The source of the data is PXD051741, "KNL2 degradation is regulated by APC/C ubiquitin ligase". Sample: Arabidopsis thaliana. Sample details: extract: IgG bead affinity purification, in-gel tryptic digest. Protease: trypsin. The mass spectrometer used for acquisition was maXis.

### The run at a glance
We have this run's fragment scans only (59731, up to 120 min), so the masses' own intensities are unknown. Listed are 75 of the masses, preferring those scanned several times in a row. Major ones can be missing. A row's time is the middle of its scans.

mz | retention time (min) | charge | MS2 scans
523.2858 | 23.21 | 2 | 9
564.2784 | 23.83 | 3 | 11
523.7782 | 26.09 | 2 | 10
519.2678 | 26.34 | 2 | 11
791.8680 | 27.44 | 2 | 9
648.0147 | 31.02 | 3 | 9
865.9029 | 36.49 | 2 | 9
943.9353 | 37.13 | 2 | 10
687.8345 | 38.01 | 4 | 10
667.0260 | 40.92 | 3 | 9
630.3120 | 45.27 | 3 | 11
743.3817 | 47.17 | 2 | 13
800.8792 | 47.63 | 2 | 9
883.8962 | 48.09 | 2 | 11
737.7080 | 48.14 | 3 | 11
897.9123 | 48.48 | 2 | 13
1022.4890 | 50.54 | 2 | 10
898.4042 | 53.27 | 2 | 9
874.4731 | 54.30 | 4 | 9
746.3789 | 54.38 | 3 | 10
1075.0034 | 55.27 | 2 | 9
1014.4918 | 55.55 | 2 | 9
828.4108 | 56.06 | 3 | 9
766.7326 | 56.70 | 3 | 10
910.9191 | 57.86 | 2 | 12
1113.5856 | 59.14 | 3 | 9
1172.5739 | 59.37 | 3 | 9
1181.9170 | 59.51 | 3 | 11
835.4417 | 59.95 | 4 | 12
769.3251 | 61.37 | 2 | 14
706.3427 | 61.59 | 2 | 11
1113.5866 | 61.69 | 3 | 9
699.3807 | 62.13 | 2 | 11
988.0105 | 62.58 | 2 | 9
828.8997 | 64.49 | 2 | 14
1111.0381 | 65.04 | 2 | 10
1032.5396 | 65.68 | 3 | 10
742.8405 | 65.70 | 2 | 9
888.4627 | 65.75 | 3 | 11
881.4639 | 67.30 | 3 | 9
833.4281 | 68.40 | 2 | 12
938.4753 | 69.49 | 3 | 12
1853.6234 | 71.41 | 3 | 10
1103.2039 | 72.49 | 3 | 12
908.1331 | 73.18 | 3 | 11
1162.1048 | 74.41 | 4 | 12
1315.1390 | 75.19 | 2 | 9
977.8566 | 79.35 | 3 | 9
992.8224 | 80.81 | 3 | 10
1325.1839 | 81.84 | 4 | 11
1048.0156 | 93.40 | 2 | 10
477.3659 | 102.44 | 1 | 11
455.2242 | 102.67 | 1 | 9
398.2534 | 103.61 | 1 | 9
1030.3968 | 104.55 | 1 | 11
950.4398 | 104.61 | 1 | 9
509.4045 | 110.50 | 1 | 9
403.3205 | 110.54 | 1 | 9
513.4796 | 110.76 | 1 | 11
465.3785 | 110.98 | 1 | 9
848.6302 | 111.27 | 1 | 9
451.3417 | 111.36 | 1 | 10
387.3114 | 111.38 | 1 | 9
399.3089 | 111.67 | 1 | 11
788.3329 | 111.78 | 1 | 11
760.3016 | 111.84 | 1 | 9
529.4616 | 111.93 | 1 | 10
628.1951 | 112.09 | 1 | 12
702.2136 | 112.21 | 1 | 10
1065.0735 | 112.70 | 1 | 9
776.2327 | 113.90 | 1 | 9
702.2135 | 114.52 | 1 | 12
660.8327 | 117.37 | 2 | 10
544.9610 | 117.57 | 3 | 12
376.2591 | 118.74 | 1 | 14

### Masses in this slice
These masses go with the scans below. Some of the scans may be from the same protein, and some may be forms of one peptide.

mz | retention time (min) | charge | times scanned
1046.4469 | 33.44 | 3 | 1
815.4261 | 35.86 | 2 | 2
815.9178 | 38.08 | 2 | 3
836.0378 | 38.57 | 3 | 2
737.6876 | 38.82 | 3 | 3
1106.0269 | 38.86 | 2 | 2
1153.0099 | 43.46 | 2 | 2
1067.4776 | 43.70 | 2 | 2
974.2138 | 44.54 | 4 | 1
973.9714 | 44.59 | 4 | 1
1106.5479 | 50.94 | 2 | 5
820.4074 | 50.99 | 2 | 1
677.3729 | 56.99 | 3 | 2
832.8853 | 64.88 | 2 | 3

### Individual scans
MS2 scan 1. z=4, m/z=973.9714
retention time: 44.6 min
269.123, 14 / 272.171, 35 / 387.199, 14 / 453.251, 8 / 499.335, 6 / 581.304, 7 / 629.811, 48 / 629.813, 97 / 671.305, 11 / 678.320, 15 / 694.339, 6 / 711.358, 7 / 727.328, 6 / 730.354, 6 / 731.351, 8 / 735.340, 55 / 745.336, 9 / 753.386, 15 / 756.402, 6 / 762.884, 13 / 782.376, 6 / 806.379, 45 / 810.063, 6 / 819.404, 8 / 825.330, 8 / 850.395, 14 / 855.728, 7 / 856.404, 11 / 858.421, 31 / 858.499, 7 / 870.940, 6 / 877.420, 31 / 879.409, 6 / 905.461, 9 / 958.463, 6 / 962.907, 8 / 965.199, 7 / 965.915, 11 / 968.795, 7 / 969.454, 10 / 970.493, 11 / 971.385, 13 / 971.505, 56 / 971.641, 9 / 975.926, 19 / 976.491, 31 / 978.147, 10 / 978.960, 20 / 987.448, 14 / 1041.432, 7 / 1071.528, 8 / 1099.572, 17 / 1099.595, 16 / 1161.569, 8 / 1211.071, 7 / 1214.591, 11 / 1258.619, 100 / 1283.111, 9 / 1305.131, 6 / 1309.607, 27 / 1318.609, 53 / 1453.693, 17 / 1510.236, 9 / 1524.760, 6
Identified fragments:
int. PGGG 269.123
y2 272.171
y3 387.199
y13^2 629.813
y5 678.320
y6 735.340
b16-H2O^2 753.386
y7 806.379
y8 877.420
y12 1161.569
y13 1258.619
b27-NH3^2 1309.607
Best match: GSNGSAPVKPTNQATLNTSSNLYGM[+15.9949]GAPGGGLAAGYQDPR 60%
Protein: YTH domain-containing protein ECT2 (ECT2, Q9LJE5), if the peptide is right

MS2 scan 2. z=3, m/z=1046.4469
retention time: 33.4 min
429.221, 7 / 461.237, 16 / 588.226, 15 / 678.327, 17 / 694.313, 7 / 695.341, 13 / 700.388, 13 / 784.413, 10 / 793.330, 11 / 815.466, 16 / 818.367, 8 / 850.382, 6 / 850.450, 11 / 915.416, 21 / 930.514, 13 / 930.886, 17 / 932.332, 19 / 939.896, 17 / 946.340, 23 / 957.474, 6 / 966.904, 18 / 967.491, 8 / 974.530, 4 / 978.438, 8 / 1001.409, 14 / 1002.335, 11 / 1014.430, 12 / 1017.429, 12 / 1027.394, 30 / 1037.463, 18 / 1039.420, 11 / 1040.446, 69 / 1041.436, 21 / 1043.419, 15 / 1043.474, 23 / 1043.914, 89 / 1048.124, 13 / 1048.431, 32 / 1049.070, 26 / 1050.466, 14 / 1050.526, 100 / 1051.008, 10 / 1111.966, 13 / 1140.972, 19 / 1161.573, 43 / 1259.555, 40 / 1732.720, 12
Identified fragments:
y4 461.237
b5 588.226
y12^2 694.313
y6 695.341
y14^2 818.367
y8 915.416
b16-H2O^2 930.886
b16^2 939.896
b18-NH3^2 1039.420
precursor-H2O^3 1040.446
y9 1043.474
b19^2 1111.966
y11 1259.555
b15-H2O 1732.720
Best match: QENSEGAQEHQYTFTQSEQGYAYENAK 90%
Protein: At1g29350/F15D2_27 (Q8W0Z3)

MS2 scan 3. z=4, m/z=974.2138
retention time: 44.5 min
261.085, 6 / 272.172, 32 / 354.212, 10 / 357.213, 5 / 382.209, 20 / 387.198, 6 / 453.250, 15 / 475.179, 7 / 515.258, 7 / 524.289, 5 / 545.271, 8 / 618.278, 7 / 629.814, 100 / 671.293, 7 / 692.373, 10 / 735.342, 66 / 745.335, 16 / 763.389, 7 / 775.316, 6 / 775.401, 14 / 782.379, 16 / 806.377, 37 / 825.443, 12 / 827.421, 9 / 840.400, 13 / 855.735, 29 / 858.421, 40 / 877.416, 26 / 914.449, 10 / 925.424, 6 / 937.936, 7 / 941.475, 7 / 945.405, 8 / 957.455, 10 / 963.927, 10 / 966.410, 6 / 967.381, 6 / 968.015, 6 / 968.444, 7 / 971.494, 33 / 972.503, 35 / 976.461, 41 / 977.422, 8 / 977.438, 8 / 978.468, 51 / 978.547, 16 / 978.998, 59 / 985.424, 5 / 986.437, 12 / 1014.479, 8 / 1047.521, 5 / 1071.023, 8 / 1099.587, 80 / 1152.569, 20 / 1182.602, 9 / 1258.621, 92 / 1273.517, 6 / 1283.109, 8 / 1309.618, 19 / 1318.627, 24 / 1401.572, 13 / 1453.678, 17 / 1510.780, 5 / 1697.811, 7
Identified fragments:
y2 272.172
int. PGGGL 382.209
y3 387.198
b6 475.179
y4 515.258
y13^2 629.814
b8 671.293
y6 735.342
b9-NH3 782.379
y7 806.377
y8 877.416
y19-NH3^2 925.424
b20^2 957.455
y9-H2O 972.503
b21^2 1014.479
y10 1047.521
b22^2 1071.023
b23^2 1152.569
y13 1258.621
b26^2 1283.109
b27-H2O^2 1309.618
b27^2 1318.627
Best match: GSN[+0.9840]GSAPVKPTNQATLNTSSNLYGM[+15.9949]GAPGGGLAAGYQDPR 80%
Protein: YTH domain-containing protein ECT2 (ECT2, Q9LJE5), if the peptide is right

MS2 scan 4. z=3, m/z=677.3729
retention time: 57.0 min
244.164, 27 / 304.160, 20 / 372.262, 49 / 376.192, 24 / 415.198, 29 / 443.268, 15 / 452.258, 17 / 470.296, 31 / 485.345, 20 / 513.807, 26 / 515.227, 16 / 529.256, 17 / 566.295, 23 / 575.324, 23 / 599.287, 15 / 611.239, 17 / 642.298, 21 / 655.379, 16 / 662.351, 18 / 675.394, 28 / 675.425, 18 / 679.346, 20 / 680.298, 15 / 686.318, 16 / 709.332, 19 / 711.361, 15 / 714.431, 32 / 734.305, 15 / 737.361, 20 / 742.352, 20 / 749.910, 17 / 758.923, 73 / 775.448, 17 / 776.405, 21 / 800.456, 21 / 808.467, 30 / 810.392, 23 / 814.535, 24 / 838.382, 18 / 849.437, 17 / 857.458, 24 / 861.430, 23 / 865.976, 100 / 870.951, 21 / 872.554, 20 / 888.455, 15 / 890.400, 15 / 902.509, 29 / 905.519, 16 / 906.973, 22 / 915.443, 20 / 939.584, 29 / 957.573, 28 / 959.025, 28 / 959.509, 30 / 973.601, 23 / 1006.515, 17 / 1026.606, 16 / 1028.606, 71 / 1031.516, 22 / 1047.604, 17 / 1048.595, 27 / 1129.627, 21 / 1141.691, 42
Identified fragments:
y2 244.164
y3 372.262
b3 415.198
y4 485.345
int. WDVN 515.227
b6 742.352
y13-H2O^2 749.910
y13^2 758.923
y14^2 808.467
y15-NH3^2 857.458
y15^2 865.976
y16^2 959.025
y9 1028.606
y10 1141.691
Best match: IWDVNNFLSQTQVIKPK 99%
Protein: Uncharacterized protein (AXX17_At2g15630, A0A178W283)

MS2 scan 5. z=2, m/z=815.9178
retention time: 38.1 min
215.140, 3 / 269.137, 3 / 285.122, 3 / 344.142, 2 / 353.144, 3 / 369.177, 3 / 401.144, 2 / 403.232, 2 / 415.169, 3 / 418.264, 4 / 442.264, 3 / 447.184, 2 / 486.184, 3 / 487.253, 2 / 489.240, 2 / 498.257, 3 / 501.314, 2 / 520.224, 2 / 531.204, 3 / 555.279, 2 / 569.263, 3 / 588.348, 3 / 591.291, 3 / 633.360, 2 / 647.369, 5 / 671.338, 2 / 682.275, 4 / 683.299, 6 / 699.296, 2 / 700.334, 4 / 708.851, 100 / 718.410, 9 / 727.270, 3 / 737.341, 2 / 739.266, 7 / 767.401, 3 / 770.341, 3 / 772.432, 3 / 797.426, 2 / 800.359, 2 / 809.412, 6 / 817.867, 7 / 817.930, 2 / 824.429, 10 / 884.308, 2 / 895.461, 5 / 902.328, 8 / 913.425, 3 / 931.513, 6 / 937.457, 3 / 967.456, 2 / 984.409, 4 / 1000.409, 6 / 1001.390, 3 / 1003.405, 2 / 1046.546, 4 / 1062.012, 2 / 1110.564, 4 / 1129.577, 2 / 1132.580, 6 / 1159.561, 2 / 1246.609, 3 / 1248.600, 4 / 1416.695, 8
Identified fragments:
b2 215.140
y4 418.264
int. PADSN[+0.9840] 486.184
b5 498.257
y7 647.369
b7-NH3 683.299
y15-NH3^2 700.334
y15^2 708.851
y8 718.410
b9 913.425
y10 931.513
y11 1046.546
y13 1248.600
y15 1416.695
Best match: TLPADSN[+0.9840]NVASAAGITK 95%
Protein: YTH domain-containing protein ECT2 (ECT2, Q9LJE5)

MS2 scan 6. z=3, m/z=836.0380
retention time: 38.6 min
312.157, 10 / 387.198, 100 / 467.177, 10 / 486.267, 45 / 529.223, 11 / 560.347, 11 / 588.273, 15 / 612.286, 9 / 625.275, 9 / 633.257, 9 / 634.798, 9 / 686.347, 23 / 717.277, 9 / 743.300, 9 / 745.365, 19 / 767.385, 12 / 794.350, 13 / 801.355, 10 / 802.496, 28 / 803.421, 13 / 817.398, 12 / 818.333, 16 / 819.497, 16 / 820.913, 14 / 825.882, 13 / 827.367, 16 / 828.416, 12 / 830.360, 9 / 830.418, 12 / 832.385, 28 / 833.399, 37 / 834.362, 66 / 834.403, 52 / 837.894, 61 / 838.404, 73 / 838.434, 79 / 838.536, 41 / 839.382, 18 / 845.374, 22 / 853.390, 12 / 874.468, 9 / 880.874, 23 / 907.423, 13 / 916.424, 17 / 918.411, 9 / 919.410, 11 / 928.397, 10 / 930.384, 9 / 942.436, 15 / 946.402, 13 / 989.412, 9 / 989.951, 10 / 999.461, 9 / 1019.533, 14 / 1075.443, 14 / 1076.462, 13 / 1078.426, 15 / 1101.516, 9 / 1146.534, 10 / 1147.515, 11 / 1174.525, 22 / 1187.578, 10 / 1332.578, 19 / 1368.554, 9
Identified fragments:
int. VPD 312.157
y3 387.198
y4 486.267
y6 745.365
b8-H2O 827.367
y7-H2O 828.416
precursor-NH3^3 830.360
b8 845.374
a9 918.411
b9-H2O 928.397
y8-H2O 942.436
b9 946.402
b10 1075.443
y10 1146.534
b11 1174.525
y12 1332.578
Best match: EQTGESNVTEVGEADNTC[+57.0215]VVPDR 90%
Protein: YTH domain-containing protein ECT2 (ECT2, Q9LJE5)

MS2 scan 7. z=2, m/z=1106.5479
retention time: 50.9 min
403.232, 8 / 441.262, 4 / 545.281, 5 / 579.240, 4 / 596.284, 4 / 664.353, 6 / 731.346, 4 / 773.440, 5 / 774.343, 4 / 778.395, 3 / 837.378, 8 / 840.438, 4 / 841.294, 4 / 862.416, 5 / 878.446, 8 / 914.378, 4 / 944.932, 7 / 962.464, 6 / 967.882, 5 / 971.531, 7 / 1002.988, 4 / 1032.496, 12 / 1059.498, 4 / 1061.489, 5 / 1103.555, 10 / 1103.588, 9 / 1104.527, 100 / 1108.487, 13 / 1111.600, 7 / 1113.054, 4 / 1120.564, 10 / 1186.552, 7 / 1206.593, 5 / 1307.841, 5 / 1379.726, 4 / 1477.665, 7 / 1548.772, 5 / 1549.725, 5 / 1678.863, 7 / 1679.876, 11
Identified fragments: none
Best match: not identified

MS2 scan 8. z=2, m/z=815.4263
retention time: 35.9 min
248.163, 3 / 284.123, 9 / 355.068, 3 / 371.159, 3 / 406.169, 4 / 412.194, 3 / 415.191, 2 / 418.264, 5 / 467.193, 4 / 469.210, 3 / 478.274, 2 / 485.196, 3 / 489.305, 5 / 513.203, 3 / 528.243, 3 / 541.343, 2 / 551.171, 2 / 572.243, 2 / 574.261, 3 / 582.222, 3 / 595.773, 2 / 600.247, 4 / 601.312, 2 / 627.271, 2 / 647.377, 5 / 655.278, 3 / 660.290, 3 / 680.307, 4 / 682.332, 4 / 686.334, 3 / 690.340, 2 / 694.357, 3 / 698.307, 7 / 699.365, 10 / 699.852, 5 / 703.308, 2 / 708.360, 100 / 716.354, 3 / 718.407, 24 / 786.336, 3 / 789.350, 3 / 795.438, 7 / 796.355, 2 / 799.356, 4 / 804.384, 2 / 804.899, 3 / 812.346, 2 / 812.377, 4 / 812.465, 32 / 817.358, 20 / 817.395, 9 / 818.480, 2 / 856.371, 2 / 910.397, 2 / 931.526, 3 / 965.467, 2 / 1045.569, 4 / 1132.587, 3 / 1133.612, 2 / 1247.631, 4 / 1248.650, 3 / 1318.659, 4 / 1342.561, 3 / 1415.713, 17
Against scan 5, the neutral mass is about 0.98 Da lighter. The peaks in common include that scan's y4, y7, y8 and y10. Moved by the same mass, divided by the ion's charge: that scan's y11 to 1045.569, y13 to 1247.631, y15 to 1415.713, y15^2 to 708.360.
Identified fragments:
y2 248.163
int. PAD 284.123
int. PADS 371.159
int. SNNV 415.191
y4 418.264
y5 489.305
y7 647.377
y15-H2O^2 699.365
y15-NH3^2 699.852
y15^2 708.360
y8 718.407
b8-NH3 796.355
y10 931.526
b10-H2O 965.467
y11 1045.569
y12 1132.587
y13 1247.631
y14 1318.659
y15 1415.713
Best match: TLPADSNNVASAAGITK 99%
Protein: YTH domain-containing protein ECT2 (ECT2, Q9LJE5)

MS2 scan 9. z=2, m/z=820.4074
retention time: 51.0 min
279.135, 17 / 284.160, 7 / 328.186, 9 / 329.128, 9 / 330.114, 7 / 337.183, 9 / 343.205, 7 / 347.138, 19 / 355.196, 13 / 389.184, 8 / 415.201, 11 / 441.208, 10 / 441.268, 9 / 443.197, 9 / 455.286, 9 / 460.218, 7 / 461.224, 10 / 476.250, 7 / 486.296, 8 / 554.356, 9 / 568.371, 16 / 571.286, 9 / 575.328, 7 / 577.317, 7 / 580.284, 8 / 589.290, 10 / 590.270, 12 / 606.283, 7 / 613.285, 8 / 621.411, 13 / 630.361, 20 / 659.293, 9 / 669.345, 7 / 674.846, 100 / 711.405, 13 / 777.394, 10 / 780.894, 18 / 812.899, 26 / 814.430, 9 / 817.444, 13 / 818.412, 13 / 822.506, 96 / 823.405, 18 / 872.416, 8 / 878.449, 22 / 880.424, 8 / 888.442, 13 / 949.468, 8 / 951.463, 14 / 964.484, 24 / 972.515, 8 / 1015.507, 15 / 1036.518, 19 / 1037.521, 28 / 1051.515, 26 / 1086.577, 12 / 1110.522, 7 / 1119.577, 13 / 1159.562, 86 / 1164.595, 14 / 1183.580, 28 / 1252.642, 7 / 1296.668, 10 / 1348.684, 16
Identified fragments:
b4 389.184
b6-H2O 571.286
y4 575.328
y12^2 674.846
y8 964.484
y9 1051.515
y10 1164.595
y12 1348.684
Best match: SGFPSLSSSSQTWLR 90%
Protein: Uncharacterized protein (AXX17_At2g15630, A0A178W283)

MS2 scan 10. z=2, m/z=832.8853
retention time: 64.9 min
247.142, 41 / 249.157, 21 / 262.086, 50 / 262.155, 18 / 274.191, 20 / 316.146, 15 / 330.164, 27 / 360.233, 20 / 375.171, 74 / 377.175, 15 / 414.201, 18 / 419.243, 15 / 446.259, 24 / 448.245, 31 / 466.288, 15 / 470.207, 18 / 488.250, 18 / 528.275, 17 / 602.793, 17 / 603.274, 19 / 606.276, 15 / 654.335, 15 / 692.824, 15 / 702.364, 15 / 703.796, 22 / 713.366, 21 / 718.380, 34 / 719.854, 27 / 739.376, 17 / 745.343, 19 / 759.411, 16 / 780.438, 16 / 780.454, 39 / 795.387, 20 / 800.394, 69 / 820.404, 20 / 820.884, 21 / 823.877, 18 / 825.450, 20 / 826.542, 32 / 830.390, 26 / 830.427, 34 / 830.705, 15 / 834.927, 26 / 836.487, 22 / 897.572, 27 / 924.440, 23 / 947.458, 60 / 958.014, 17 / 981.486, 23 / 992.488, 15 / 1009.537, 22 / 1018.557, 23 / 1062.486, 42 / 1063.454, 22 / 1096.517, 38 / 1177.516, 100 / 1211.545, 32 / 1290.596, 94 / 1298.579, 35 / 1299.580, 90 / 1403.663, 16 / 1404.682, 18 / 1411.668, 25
Identified fragments:
b2 262.086
y2 274.191
b3 375.171
b4 488.250
b5 603.274
y5 713.366
y6 800.394
precursor-H2O^2 823.877
y7 947.458
y8 1062.486
y9 1177.516
y10 1290.596
y11 1403.663
Best match: TC[+57.0215]ILDDFSFYEVR 99%
Protein: YTH domain-containing protein ECT2 (ECT2, Q9LJE5)

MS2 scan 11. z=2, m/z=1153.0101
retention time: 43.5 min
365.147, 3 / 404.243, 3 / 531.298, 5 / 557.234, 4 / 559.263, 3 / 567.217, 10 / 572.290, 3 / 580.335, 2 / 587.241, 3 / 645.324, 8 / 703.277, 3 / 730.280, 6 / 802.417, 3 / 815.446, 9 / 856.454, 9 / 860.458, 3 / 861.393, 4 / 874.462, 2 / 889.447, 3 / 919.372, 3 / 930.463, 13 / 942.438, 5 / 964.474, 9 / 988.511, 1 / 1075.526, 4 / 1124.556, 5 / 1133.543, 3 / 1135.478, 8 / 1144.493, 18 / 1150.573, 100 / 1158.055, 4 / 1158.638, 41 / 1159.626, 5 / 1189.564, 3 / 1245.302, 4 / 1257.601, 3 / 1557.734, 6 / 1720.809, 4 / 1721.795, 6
Identified fragments:
int. NSY 365.147
y4 531.298
b5-H2O 567.217
y10^2 572.290
y5 645.324
b6-H2O 730.280
y7 815.446
b8 919.372
y8 930.463
y16^2 942.438
precursor-NH3^2 1144.493
y11 1257.601
y14 1557.734
y15 1720.809
Best match: GNSYYYGNENNVDGLNELNR 99%
Protein: YTH domain-containing protein ECT2 (ECT2, Q9LJE5)

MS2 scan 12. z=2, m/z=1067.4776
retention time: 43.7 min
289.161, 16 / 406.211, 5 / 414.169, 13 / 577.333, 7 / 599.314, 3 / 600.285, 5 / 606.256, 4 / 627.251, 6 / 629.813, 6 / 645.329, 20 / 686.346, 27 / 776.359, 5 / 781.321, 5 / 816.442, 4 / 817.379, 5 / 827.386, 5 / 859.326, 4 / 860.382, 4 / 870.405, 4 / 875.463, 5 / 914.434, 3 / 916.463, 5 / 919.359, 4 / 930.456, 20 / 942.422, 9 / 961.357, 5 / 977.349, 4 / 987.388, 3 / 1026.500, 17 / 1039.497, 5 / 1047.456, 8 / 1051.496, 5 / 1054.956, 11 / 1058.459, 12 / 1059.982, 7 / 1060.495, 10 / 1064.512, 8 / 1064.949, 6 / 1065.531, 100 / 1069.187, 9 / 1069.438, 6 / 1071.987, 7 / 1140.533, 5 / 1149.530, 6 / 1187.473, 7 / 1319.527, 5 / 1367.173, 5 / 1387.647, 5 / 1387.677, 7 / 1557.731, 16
Compared with scan 11, the neutral mass is about 171.07 Da lighter. Recurring here: that scan's y5, y8, y14 and y16^2.
Identified fragments:
y2 289.161
b3 414.169
y5 645.329
b7-H2O 859.326
y8 930.456
y16^2 942.422
precursor-H2O^2 1058.459
b10-NH3 1187.473
b11 1319.527
y14 1557.731
Best match: SYYYGNENNVDGLNELNR 90%
Protein: YTH domain-containing protein ECT2 (ECT2, Q9LJE5)

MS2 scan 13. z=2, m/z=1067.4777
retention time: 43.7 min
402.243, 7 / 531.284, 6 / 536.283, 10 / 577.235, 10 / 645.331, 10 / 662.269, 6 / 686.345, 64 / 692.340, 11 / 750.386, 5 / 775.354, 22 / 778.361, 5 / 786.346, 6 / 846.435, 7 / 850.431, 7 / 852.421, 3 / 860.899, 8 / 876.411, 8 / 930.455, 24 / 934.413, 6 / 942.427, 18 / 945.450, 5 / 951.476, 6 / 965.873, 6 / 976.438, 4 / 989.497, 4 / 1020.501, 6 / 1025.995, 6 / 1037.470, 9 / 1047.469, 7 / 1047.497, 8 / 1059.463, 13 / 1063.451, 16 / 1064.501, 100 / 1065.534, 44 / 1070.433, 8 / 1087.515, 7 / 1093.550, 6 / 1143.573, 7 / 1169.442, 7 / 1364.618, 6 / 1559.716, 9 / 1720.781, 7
The same precursor as scan 12 and at about the same time. Shared peaks include scan 12's y5, y8 and y16^2.
Identified fragments:
y3 402.243
y4 531.284
b4 577.235
y5 645.331
y15^2 860.899
y8 930.455
y16^2 942.427
y10 1143.573
y15 1720.781
Best match: SYYYGNENNVDGLNELNR 90%
Protein: YTH domain-containing protein ECT2 (ECT2, Q9LJE5)

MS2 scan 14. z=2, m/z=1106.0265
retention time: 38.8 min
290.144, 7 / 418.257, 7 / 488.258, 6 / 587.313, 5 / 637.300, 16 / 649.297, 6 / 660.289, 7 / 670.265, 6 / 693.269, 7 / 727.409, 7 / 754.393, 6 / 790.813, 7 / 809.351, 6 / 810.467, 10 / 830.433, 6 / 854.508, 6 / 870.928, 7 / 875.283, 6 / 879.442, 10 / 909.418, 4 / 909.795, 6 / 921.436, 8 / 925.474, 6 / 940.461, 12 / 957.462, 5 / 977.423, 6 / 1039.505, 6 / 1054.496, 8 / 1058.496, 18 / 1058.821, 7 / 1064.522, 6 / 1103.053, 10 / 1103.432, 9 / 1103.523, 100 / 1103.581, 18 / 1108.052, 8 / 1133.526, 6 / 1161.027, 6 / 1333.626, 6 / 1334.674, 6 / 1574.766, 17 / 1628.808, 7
Identified fragments:
y2 290.144
y5 637.300
b17-H2O^2 870.928
y8 921.436
b10 1054.496
y9 1058.496
b15 1574.766
Best match: TAVYQYGGVDVHGQVPSYDR 90%
Protein: YTH domain-containing protein ECT2 (ECT2, Q9LJE5)

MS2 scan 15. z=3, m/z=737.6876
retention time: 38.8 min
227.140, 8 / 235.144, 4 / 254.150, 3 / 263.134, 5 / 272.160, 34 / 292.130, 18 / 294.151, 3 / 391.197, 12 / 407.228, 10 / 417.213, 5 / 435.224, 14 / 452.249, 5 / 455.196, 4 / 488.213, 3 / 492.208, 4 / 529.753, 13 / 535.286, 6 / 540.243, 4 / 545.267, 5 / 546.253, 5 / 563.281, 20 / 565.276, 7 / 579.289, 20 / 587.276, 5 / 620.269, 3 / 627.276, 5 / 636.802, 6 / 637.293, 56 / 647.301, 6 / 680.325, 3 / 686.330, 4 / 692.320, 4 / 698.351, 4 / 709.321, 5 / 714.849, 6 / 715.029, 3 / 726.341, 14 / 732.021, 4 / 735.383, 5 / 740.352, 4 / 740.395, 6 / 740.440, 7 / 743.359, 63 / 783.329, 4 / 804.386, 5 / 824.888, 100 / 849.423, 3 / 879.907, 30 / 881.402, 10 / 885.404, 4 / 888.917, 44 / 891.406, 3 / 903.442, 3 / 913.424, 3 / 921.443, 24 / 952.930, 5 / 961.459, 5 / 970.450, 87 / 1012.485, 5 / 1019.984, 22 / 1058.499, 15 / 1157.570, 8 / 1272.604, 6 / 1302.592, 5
Same neutral mass as scan 14, at another charge and at about the same time. Recurring here: that scan's y5, y8 and y9.
Identified fragments:
b3-H2O 254.150
b3 272.160
int. YQ 292.130
int. VYQ 391.197
a4 407.228
b4-H2O 417.213
b4 435.224
int. YQY 455.196
y9^2 529.753
a5 535.286
y4 540.243
b5-H2O 545.267
b5-NH3 546.253
b5 563.281
y10^2 579.289
y5-NH3 620.269
y11^2 636.802
y5 637.293
y17^3 647.301
y18^3 680.325
y12^2 686.330
a6 698.351
b6-NH3 709.321
y13^2 714.849
b6 726.341
y14^2 743.359
y15^2 824.888
y16-H2O^2 879.907
y16^2 888.917
y8 921.443
b18^2 961.459
y17^2 970.450
y18^2 1019.984
y9 1058.499
y10 1157.570
y11 1272.604
Best match: TAVYQYGGVDVHGQVPSYDR 99%
Protein: YTH domain-containing protein ECT2 (ECT2, Q9LJE5)

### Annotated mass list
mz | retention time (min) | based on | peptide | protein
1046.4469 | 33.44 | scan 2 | QENSEGAQEHQYTFTQSEQGYAYENAK | At1g29350/F15D2_27 (Q8W0Z3)
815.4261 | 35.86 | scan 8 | TLPADSNNVASAAGITK | ECT2
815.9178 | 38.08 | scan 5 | TLPADSN[+0.9840]NVASAAGITK | ECT2
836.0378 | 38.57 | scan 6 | EQTGESNVTEVGEADNTC[+57.0215]VVPDR | ECT2
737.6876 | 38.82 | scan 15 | TAVYQYGGVDVHGQVPSYDR | ECT2
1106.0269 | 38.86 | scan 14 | TAVYQYGGVDVHGQVPSYDR | ECT2
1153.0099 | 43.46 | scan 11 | GNSYYYGNENNVDGLNELNR | ECT2
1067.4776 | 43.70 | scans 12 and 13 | SYYYGNENNVDGLNELNR | ECT2
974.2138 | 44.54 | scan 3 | GSN[+0.9840]GSAPVKPTNQATLNTSSNLYGM[+15.9949]GAPGGGLAAGYQDPR (uncertain) | ECT2, if the peptide is right
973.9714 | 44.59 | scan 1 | GSNGSAPVKPTNQATLNTSSNLYGM[+15.9949]GAPGGGLAAGYQDPR (uncertain) | ECT2, if the peptide is right
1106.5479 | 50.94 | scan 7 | unknown | -
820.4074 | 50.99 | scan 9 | SGFPSLSSSSQTWLR | Uncharacterized protein (A0A178W283)
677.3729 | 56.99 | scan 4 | IWDVNNFLSQTQVIKPK | Uncharacterized protein (A0A178W283)
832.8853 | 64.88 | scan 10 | TC[+57.0215]ILDDFSFYEVR | ECT2

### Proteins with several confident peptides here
- Scans 4 and 9: 2 peptides of Uncharacterized protein (AXX17_At2g15630, A0A178W283). These scans cover residues 58-72 and 306-322 of its 649 residues.
- Scans 5, 6, 8, 10, 11, 12, 13, 14 and 15: 6 peptides of YTH domain-containing protein ECT2 (ECT2, Q9LJE5). These scans cover residues 36-55, 186-202, 364-383, 405-427 and 586-598 of its 667 residues. Scans 1 and 3 may belong here too.